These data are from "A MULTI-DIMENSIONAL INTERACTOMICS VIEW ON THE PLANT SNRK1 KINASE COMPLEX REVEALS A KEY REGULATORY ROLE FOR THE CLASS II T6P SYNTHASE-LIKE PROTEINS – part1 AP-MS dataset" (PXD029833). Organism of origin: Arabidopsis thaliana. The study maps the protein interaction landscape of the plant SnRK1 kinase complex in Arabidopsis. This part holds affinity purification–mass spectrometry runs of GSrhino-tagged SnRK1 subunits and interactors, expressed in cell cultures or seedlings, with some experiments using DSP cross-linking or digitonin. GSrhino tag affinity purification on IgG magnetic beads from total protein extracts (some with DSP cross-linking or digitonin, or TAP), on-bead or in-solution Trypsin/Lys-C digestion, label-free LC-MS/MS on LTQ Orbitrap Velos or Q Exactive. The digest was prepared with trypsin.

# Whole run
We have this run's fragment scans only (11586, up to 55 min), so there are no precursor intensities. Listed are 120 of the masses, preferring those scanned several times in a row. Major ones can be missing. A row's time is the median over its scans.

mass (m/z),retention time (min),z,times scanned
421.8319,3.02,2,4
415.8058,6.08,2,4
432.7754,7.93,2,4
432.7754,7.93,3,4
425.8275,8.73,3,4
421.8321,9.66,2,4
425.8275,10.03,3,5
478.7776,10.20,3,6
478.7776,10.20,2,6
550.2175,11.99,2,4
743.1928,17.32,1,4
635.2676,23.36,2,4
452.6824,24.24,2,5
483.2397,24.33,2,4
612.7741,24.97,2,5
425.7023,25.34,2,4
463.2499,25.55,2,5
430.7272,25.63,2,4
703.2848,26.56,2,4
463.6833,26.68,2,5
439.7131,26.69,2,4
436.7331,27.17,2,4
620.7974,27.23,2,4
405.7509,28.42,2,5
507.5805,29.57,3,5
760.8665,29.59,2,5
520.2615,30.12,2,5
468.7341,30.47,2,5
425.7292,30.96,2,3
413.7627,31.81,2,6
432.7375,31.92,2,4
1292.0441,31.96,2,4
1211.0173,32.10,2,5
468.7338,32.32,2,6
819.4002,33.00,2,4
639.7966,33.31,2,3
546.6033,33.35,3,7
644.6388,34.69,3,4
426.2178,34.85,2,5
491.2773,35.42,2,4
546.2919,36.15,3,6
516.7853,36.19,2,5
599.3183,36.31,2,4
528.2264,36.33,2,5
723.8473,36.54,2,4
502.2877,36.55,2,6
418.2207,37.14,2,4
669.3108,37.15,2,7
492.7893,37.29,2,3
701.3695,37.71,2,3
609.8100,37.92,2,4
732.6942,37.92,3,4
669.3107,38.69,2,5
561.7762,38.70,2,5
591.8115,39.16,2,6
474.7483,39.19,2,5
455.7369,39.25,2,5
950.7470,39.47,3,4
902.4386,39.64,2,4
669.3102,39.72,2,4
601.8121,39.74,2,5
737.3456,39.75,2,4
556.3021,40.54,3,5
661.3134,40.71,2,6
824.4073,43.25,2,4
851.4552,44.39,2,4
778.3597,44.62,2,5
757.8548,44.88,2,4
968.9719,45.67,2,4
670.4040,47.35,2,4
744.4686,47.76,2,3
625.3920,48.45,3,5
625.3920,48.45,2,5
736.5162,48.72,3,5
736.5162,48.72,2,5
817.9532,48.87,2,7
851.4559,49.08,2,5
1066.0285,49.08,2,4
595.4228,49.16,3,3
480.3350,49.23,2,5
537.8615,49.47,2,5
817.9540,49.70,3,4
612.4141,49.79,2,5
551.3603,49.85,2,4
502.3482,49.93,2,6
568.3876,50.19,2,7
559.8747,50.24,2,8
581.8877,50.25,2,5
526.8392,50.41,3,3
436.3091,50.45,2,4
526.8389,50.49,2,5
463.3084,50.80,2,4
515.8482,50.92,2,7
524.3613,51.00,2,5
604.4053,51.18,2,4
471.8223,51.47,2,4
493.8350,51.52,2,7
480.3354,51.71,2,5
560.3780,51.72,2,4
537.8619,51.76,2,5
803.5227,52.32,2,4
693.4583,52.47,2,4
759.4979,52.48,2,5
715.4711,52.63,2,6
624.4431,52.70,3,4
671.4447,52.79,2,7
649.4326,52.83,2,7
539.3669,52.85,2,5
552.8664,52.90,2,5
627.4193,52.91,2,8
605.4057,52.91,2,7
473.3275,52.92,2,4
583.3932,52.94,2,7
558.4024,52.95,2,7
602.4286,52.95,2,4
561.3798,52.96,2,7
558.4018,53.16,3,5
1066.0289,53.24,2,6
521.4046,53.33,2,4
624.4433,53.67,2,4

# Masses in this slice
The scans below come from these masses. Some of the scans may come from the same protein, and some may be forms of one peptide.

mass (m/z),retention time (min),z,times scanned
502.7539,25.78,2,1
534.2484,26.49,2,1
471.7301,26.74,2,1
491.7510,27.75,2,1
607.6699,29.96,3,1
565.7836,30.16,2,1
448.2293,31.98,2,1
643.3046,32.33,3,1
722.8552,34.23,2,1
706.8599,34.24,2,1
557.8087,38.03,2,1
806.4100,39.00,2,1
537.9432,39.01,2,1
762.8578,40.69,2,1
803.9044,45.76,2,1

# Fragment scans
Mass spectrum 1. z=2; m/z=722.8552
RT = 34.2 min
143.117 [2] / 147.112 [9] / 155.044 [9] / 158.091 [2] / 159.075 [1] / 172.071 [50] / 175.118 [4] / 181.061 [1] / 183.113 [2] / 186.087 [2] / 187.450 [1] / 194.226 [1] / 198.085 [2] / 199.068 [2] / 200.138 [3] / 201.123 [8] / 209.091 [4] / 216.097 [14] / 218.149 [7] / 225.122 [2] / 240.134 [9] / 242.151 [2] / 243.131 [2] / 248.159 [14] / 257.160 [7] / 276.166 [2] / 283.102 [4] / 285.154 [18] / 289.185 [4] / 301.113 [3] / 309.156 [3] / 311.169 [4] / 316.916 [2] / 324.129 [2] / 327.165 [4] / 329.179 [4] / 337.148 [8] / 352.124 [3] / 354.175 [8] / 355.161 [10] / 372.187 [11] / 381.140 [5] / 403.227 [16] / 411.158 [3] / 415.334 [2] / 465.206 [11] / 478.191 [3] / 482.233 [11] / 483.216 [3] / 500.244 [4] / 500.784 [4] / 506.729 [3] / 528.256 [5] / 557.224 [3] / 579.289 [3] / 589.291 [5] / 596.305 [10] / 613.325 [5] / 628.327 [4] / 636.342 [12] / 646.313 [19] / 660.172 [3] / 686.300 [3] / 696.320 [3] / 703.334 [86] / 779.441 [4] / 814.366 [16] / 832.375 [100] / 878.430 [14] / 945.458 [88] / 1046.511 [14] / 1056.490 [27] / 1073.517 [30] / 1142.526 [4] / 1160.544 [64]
Annotation:
y1: 147.112
y2: 218.149
y3: 289.185
y4: 403.227
y6: 589.291
y7: 646.313
y8: 703.334
y9: 832.375
y10: 945.458
y11: 1073.517
y12: 1160.544
b2: 172.071
b3: 285.154
b4: 372.187
b5: 500.244
b6: 613.325
y2-H2O: 200.138
y2-NH3: 201.123
y8-NH3: 686.300
y9-H2O: 814.366
y11-NH3: 1056.490
y11-H2O 2+: 528.256
b2-NH3: 155.044
b4-H2O: 354.175
b4-NH3: 355.161
b5-H2O: 482.233
b5-NH3: 483.216
b6-NH3: 596.305
a3: 257.160
internal NA-CO: 158.091
internal NA: 186.087
internal SQ-H2O: 198.085
internal SQ: 216.097
internal LE-H2O: 225.122
internal QL: 242.151
internal LE: 243.131
internal GEN-H2O: 283.102
internal GEN: 301.113
internal LSQ-H2O: 311.169
internal LSQ: 329.179
Rank 1: GNLSQLEGGGENAAK
Confidence: confident

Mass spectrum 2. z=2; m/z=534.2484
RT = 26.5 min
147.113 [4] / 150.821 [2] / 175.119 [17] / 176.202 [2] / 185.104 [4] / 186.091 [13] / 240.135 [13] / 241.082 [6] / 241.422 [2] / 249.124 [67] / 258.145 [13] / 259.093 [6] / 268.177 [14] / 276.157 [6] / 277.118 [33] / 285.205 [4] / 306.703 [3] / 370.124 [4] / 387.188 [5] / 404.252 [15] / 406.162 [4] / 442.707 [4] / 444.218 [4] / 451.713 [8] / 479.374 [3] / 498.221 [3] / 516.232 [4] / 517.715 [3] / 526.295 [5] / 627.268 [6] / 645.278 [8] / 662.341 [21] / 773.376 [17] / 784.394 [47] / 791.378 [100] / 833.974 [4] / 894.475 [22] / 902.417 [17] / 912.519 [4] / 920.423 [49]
Annotation:
y1: 147.113
y2: 276.157
y3: 404.252
y5: 662.341
y6: 791.378
y7: 920.423
b2: 277.118
b3: 406.162
y2-H2O: 258.145
y6-H2O: 773.376
y6-H2O 2+: 387.188
y7-H2O: 902.417
y7-H2O 2+: 451.713
a2: 249.124
internal EE-H2O: 241.082
internal EE: 259.093
internal EEEK: 516.232
Rank 1: FEEEEKEK
Confidence: confident

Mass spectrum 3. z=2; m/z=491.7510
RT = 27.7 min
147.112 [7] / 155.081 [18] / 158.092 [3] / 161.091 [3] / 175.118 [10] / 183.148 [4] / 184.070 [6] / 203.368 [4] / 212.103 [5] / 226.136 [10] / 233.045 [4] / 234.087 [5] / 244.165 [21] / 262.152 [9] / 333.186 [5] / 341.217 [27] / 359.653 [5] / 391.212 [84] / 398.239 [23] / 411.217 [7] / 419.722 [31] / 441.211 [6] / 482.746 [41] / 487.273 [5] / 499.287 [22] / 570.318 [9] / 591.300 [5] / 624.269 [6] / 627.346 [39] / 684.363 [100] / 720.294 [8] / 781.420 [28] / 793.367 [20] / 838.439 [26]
Annotation:
y1: 147.112
y2: 244.165
y3: 341.217
y4: 398.239
y5: 499.287
y6: 570.318
y7: 627.346
y8: 684.363
y9: 781.420
y9 2+: 391.212
y10: 838.439
y10 2+: 419.722
b3-H2O: 184.070
b9-H2O: 624.269
p-H2O 2+: 482.746
internal GP: 155.081
internal GPG: 212.103
Rank 1: GSGPGGATGPPK
Confidence: confident

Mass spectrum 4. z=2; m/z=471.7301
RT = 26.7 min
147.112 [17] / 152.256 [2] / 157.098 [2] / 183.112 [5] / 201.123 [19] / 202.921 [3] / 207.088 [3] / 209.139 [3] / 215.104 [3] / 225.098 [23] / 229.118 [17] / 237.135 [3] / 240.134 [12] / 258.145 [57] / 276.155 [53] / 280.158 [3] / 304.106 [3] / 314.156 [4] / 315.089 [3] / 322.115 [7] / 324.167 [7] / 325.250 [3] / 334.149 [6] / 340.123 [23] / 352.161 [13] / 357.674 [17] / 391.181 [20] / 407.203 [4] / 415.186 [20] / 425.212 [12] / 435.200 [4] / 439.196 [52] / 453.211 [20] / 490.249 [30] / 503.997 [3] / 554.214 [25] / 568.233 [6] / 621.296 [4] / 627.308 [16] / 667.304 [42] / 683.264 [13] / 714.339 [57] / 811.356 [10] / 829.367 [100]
Annotation:
y1: 147.112
y2: 276.155
y3: 391.181
y4: 490.249
y5: 627.308
y5 2+: 314.156
y6: 714.339
y6 2+: 357.674
y7: 829.367
y7 2+: 415.186
b2: 229.118
b4: 453.211
b6: 667.304
y2-H2O: 258.145
y7-H2O: 811.356
b4-H2O: 435.200
a2: 201.123
a4: 425.212
internal SH-H2O: 207.088
internal HV-CO: 209.139
internal VD: 215.104
internal SH: 225.098
internal HV: 237.135
internal DSH-H2O: 322.115
internal SHV: 324.167
internal DSH: 340.123
internal HVD: 352.161
Rank 1: IDSHVDEK
Confidence: confident

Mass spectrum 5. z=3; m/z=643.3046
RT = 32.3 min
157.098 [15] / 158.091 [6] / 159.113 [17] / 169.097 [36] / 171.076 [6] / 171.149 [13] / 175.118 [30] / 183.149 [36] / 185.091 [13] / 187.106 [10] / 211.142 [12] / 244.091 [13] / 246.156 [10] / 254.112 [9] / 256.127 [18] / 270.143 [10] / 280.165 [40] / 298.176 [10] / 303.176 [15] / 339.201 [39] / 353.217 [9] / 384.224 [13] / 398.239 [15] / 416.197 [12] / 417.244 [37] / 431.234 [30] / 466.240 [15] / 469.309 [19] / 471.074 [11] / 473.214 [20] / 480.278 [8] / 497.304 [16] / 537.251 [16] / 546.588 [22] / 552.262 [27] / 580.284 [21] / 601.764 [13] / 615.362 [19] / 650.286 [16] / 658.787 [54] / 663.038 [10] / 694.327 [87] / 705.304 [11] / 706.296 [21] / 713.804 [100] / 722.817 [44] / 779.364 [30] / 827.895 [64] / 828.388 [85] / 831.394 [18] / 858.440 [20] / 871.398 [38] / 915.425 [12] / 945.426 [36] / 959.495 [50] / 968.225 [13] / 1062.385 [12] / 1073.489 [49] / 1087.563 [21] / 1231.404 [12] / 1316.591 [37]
Annotation:
y1: 175.118
y2: 246.156
y3: 303.176
y4: 466.240
y5: 580.284
y6: 694.327
y7: 831.394
y7 2+: 416.197
y8: 945.426
y8 2+: 473.214
y10: 1073.489
y10 2+: 537.251
y11 2+: 601.764
y12: 1316.591
y12 2+: 658.787
y13 2+: 722.817
y14 2+: 779.364
y15 2+: 827.895
y15 3+: 552.262
y16 2+: 871.398
b2: 187.106
y1-NH3: 158.091
y12-NH3 2+: 650.286
y13-H2O 2+: 713.804
b2-H2O: 169.097
b3-H2O: 256.127
a2: 159.113
internal SP-CO: 157.098
internal PL-CO: 183.149
internal SP: 185.091
internal PL: 211.142
internal NE: 244.091
internal SPL-H2O: 280.165
internal SPL: 298.176
internal PLQ: 339.201
Rank 1: VSSPLQNEGANHNNYGAR
Confidence: confident

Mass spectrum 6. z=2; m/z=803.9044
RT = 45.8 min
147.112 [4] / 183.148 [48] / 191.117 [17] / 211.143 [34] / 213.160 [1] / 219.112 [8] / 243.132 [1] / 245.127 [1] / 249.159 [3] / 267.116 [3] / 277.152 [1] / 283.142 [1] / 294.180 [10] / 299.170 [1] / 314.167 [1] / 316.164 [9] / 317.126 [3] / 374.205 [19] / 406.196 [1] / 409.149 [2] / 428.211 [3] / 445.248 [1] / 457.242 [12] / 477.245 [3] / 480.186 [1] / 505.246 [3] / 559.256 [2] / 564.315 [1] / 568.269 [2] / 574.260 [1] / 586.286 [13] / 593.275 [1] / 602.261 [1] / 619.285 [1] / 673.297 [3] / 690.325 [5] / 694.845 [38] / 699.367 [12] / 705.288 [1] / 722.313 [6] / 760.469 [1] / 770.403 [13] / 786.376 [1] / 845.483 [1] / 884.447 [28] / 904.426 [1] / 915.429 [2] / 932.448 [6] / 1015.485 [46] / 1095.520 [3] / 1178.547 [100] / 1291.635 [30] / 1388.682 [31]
Annotation:
y1: 147.112
y2: 294.180
y3: 457.242
y4: 586.286
y5: 699.367
y6: 770.403
y7: 884.447
y8: 1015.485
y9: 1178.547
y10: 1291.635
y11: 1388.682
y11 2+: 694.845
b2: 219.112
b3: 316.164
y2-NH3: 277.152
y4-H2O: 568.269
a2: 191.117
internal PL-CO: 183.148
internal PL: 211.143
internal LE: 243.132
internal FP: 245.127
internal NAL: 299.170
internal ALE: 314.167
internal MNA: 317.126
internal PLY: 374.205
internal LEY: 406.196
internal YMN: 409.149
internal NALE: 428.211
internal YMNA: 480.186
internal PLYM: 505.246
internal PLYMN: 619.285
internal PLYMNA: 690.325
Rank 1: AFPLYMNALEYFK
Confidence: confident

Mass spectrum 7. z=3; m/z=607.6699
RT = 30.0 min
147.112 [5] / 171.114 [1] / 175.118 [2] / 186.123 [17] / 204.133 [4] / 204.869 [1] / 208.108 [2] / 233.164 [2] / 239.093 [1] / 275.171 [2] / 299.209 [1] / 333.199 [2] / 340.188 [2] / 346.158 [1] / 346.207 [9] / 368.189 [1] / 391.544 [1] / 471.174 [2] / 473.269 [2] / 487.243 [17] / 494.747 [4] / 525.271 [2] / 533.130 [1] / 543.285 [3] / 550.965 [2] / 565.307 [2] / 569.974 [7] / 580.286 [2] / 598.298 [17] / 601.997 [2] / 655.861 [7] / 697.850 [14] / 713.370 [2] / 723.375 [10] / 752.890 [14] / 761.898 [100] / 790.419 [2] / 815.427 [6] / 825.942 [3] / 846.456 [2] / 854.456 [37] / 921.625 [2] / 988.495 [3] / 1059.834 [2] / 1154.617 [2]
Annotation:
y1: 147.112
y5: 473.269
y8: 815.427
y11: 1154.617
y12 2+: 655.861
y13 2+: 713.370
y14 2+: 761.898
y15 2+: 825.942
y15 3+: 550.965
y16 2+: 854.456
y16 3+: 569.974
b2: 171.114
b3: 299.209
y14-H2O 2+: 752.890
p-NH3 3+: 601.997
internal GK: 186.123
internal PLE: 340.188
Rank 1: IGKPDRPLEGERPAGTK
Confidence: confident

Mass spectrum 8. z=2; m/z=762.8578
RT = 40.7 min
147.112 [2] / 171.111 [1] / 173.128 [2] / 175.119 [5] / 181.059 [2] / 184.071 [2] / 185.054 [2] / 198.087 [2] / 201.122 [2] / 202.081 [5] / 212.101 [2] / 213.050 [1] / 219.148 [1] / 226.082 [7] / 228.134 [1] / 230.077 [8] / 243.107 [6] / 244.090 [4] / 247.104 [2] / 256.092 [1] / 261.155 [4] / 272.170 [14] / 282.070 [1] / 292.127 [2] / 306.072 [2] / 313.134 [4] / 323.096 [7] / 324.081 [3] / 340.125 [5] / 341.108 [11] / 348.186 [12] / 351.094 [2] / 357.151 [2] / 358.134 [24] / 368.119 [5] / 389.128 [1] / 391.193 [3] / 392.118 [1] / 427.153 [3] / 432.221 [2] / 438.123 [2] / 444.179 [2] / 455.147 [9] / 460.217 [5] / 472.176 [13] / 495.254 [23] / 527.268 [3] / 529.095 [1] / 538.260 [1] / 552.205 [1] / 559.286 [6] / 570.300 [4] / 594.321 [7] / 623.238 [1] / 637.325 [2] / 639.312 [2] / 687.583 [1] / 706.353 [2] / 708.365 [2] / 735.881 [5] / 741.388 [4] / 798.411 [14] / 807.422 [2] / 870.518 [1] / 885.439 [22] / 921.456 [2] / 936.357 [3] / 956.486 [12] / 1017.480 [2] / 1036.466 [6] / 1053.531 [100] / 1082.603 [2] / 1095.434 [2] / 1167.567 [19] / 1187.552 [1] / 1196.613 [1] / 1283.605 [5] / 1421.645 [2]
Annotation:
y1: 147.112
y2: 261.155
y3: 348.186
y4: 495.254
y5: 594.321
y6: 741.388
y7: 798.411
y8: 885.439
y9: 956.486
y10: 1053.531
y10 2+: 527.268
y11: 1167.567
b2: 230.077
b3: 358.134
b4: 472.176
y7-NH3 2+: 391.193
y12-H2O 2+: 639.312
b2-NH3: 213.050
b3-H2O: 340.125
b3-NH3: 341.108
b4-NH3: 455.147
b5-NH3: 552.205
b6-NH3: 623.238
a2: 202.081
a4: 444.179
internal NP: 212.101
internal QN: 243.107
internal DQ: 244.090
internal SGF: 292.127
internal PASGF: 460.217
internal PASGFV: 559.286
Rank 1: NDQNPASGFVFSNK
Confidence: confident

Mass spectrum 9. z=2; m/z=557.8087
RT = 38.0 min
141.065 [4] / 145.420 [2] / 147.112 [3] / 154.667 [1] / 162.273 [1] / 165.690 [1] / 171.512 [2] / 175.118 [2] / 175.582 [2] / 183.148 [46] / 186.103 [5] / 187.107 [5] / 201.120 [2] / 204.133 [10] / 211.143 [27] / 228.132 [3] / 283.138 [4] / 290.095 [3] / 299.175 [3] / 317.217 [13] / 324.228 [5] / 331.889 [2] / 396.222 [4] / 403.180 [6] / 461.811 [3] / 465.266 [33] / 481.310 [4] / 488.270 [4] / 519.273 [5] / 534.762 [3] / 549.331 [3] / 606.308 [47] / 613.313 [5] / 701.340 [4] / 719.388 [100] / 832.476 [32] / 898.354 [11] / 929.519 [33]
Annotation:
y1: 147.112
y2: 204.133
y3: 317.217
y5: 519.273
y6: 606.308
y7: 719.388
y8: 832.476
y9: 929.519
y9 2+: 465.266
b4: 283.138
b5: 396.222
y2-NH3: 187.107
internal PI-CO: 183.148
internal IS: 201.120
internal PI: 211.143
internal SSD: 290.095
internal PII: 324.228
internal ISSD: 403.180
internal PIISSD: 613.313
Rank 1: GGAPIISSDIGK
Confidence: confident

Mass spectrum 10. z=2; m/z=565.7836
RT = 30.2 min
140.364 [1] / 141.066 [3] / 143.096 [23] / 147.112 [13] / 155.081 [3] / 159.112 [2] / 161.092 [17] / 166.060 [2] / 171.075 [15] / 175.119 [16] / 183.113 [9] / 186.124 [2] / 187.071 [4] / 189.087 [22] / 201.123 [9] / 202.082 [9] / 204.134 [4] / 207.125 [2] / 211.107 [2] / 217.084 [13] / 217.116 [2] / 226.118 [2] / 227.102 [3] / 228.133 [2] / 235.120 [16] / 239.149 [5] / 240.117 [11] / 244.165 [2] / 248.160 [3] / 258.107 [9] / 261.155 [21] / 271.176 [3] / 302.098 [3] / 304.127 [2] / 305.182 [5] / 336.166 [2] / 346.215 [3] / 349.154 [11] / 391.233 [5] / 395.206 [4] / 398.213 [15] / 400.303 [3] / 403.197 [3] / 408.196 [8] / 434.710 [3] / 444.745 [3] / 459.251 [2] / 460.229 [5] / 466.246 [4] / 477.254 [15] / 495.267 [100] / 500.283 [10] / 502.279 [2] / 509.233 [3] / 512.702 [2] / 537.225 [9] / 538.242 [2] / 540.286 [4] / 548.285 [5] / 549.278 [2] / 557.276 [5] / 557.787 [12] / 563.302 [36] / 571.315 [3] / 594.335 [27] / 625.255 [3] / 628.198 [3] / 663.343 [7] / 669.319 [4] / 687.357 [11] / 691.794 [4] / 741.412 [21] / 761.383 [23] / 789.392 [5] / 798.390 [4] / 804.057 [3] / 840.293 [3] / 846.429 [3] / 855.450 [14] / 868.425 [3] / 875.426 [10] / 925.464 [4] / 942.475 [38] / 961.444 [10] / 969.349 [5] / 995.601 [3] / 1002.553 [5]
Annotation:
y1: 147.112
y2: 204.134
y3: 261.155
y4: 398.213
y5: 495.267
y6: 594.335
y8: 855.450
y9: 942.475
b2: 189.087
b5: 537.225
y2-H2O: 186.124
b2-H2O: 171.075
b3-H2O: 258.107
a2: 161.092
a5: 509.233
internal SN: 202.082
internal PH-CO: 207.125
internal PH: 235.120
Rank 1: STSNFVPHGGK
Confidence: confident

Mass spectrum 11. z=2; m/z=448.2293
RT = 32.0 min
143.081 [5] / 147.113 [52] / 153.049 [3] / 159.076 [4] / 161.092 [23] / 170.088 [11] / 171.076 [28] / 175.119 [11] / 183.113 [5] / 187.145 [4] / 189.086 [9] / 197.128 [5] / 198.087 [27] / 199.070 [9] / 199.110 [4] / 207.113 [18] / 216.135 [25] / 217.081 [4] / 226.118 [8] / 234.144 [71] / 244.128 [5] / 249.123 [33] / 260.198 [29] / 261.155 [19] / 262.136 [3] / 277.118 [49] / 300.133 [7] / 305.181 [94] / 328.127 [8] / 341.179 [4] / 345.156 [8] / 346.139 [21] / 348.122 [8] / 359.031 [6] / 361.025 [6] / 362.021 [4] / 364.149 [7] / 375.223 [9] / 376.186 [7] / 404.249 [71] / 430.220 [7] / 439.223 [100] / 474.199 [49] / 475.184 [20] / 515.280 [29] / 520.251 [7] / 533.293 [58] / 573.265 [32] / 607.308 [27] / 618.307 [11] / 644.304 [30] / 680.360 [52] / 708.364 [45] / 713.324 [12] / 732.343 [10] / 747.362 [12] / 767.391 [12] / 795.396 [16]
Annotation:
y1: 147.113
y2: 234.144
y3: 305.181
y4: 404.249
y5: 533.293
y6: 680.360
y7: 767.391
y2-H2O: 216.135
y5-H2O: 515.280
b2-H2O: 198.087
b2-NH3: 199.070
b3-H2O: 345.156
b3-NH3: 346.139
b4-H2O: 474.199
b4-NH3: 475.184
b5-H2O: 573.265
b6-H2O: 644.304
p-H2O 2+: 439.223
internal AS: 159.076
internal FE-CO: 249.123
internal FE: 277.118
internal SFE: 364.149
internal FEV: 376.186
Rank 1: QSFEVASK
Confidence: confident

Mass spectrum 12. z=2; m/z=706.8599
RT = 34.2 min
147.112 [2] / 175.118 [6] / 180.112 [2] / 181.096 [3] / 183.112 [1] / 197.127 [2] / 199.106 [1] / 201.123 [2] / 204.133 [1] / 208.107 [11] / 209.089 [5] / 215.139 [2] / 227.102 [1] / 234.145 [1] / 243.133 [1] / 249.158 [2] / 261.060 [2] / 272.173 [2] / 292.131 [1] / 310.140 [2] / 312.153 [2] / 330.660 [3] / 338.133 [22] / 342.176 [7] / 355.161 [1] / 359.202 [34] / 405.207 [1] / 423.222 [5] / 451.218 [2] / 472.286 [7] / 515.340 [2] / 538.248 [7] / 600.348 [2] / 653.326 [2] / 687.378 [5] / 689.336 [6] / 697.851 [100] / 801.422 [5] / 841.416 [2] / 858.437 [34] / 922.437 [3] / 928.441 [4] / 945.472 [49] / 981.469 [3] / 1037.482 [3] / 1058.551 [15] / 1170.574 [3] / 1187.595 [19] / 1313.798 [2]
Annotation:
y1: 175.118
y3: 359.202
y4: 472.286
y5: 600.348
y6: 687.378
y7: 801.422
y8: 858.437
y9: 945.472
y10: 1058.551
y11: 1187.595
b3: 355.161
y3-NH3: 342.176
y8-NH3: 841.416
y9-NH3: 928.441
y11-NH3: 1170.574
b2-H2O: 208.107
b2-NH3: 209.089
b3-NH3: 338.133
b4-NH3: 451.218
b5-NH3: 538.248
b10-NH3: 1037.482
p-H2O 2+: 697.851
internal LS-H2O: 183.112
internal PE-CO: 199.106
internal LS: 201.123
internal EL-CO: 215.139
internal PE: 227.102
internal EL: 243.133
Rank 1: QPELSGNSQLPSR
Confidence: confident

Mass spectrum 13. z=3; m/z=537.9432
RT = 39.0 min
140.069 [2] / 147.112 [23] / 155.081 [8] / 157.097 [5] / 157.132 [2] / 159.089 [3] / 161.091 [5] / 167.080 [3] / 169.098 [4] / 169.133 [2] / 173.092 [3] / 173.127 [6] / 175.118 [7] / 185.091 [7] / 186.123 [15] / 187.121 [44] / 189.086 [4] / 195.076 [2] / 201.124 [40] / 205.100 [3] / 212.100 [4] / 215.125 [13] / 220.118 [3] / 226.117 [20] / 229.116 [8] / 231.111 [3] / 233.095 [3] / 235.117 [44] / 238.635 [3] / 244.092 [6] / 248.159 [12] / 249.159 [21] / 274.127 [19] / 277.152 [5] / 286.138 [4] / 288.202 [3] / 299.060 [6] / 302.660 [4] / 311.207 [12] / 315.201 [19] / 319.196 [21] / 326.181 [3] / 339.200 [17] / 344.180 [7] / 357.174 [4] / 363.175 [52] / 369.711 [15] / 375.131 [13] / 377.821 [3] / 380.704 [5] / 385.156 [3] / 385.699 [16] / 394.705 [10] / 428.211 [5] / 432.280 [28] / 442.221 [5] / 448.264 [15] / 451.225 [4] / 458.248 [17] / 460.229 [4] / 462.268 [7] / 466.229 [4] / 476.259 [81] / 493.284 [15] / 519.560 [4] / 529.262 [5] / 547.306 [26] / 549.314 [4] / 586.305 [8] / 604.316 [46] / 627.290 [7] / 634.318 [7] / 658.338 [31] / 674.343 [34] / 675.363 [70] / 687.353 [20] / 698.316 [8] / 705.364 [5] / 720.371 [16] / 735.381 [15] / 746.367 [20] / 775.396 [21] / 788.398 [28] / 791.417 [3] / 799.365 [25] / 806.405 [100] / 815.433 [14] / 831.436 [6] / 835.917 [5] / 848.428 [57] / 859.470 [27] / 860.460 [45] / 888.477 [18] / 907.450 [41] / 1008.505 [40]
Annotation:
y1: 147.112
y2: 248.159
y3: 319.196
y4: 432.280
y5: 547.306
y6: 675.363
y8: 907.450
y9: 1008.505
b2: 235.117
b4: 363.175
b5: 476.259
b5 2+: 238.635
b6: 604.316
b6 2+: 302.660
b7: 705.364
b8: 806.405
y6-NH3: 658.338
b3-H2O: 274.127
b5-H2O: 458.248
b6-H2O: 586.305
b7-H2O: 687.353
b7-H2O 2+: 344.180
b8-H2O: 788.398
b8-H2O 2+: 394.705
b9-H2O 2+: 460.229
a5: 448.264
internal PG: 155.081
internal AT: 173.092
internal TM-CO: 205.100
internal PGA: 226.117
internal TM: 233.095
internal QD: 244.092
internal PGAI: 339.200
internal MQD: 375.131
internal QDLA: 428.211
Rank 1: HPGAIQTTMQDLATK
Confidence: confident
Probable co-eluting peptide: DLGAGNFGVAR [z=2] - y1 175.118, b2 229.116, b3 286.138, b4 357.174, y5 549.314, y7 720.371, y8 791.417, y9 848.428

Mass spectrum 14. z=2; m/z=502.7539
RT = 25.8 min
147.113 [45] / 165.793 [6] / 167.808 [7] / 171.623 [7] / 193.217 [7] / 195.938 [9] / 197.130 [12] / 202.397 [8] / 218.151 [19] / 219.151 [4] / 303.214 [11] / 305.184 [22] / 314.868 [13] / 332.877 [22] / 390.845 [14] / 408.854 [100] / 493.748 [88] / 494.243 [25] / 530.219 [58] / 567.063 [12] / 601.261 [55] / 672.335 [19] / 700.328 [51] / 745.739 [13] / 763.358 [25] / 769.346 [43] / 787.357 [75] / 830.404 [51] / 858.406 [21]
Annotation:
y1: 147.113
y2: 218.151
y3: 305.184
b4: 530.219
b5: 601.261
b6: 700.328
b7: 787.357
b8: 858.406
b7-H2O: 769.346
a6: 672.335
a8: 830.404
p-H2O 2+: 493.748
p-NH3 2+: 494.243
Rank 1: EREDAVSAK
Confidence: confident

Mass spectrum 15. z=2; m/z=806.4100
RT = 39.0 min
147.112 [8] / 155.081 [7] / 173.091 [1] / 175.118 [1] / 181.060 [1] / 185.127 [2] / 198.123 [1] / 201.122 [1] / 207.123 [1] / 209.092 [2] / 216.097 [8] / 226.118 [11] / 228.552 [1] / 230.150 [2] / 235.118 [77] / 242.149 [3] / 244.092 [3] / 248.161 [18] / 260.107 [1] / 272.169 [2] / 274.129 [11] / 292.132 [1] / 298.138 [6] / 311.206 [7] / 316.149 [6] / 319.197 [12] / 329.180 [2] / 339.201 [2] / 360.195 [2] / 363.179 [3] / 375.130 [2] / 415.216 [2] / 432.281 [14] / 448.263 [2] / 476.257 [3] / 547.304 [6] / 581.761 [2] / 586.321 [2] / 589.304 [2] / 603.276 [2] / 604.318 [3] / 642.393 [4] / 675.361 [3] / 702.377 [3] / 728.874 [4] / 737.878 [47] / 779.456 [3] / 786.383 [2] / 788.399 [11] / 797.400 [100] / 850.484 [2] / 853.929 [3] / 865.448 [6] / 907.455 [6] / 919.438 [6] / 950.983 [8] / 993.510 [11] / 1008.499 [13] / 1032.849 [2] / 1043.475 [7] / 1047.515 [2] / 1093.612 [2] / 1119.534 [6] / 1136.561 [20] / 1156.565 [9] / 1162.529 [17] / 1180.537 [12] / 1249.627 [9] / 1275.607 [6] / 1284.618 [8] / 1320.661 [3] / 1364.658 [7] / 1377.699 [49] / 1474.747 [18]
Same neutral mass as scan 13, in a different charge state and at about the same time. Shared peaks include that scan's y1, y2, y3, y4, y5, y6, y8 and y9.
Annotation:
y1: 147.112
y2: 248.161
y3: 319.197
y4: 432.281
y5: 547.304
y6: 675.361
y8: 907.455
y9: 1008.499
y10: 1136.561
y11: 1249.627
y12: 1320.661
y13: 1377.699
y14: 1474.747
y14 2+: 737.878
b2: 235.118
b4: 363.179
b5: 476.257
b6: 604.318
b11: 1180.537
b13: 1364.658
y2-H2O: 230.150
y10-NH3: 1119.534
y14-H2O 2+: 728.874
b3-H2O: 274.129
b8-H2O: 788.399
b9-H2O: 919.438
b10-H2O: 1047.515
b11-H2O: 1162.529
b11-H2O 2+: 581.761
b12-H2O: 1275.607
a2: 207.123
a5: 448.263
p-H2O 2+: 797.400
internal PG: 155.081
internal AT: 173.091
internal AI: 185.127
internal QD-CO: 216.097
internal PGA: 226.118
internal IQ: 242.149
internal QD: 244.092
internal MQ: 260.107
internal PGAI: 339.201
internal MQD: 375.130
Rank 1: HPGAIQTTMQDLATK
Confidence: confident

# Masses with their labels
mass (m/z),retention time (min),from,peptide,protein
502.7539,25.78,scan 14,EREDAVSAK,FIPS5
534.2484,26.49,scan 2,FEEEEKEK,XCT
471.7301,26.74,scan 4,IDSHVDEK,Uncharacterized protein (A0A178V8C7)
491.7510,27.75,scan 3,GSGPGGATGPPK,FIPS5
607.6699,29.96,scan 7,IGKPDRPLEGERPAGTK,WLIM1
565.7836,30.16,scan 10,STSNFVPHGGK,RH30
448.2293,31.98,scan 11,QSFEVASK,Uncharacterized protein (A0A178V8C7)
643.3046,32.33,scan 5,VSSPLQNEGANHNNYGAR,Uncharacterized protein (A0A178V8C7)
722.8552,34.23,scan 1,GNLSQLEGGGENAAK,WLIM1
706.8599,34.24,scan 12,QPELSGNSQLPSR,Uncharacterized protein (A0A178V8C7)
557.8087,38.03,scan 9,GGAPIISSDIGK,Uncharacterized protein (A0A178V8C7)
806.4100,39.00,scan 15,HPGAIQTTMQDLATK,SKD1
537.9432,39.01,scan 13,HPGAIQTTMQDLATK,SKD1
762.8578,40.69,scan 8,NDQNPASGFVFSNK,Uncharacterized protein (A0A178V8C7)
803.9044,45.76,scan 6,AFPLYMNALEYFK,SKD1

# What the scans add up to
- Scans 1 and 7: 2 peptides of LIM domain-containing protein WLIM1 (WLIM1, Q94JX5). These scans cover residues 82-98 and 170-184 of its 190 residues.
- Scans 3 and 14: 2 peptides of FIP1[V]-like protein (FIPS5, F4KDH9). These scans cover residues 229-240 and 1066-1074 of its 1196 residues.
- Scans 4, 5, 8, 9, 11 and 12: 6 peptides of Uncharacterized protein (AXX17_At3g44550, A0A178V8C7). These scans cover residues 365-382, 949-960, 1121-1128, 1327-1339, 1596-1603 and 1622-1635 of its 2221 residues.
- Scans 6, 13 and 15: 2 peptides of Protein SUPPRESSOR OF K(+) TRANSPORT GROWTH DEFECT 1 (SKD1, Q9ZNT0). These scans cover residues 28-40 and 375-389 of its 435 residues.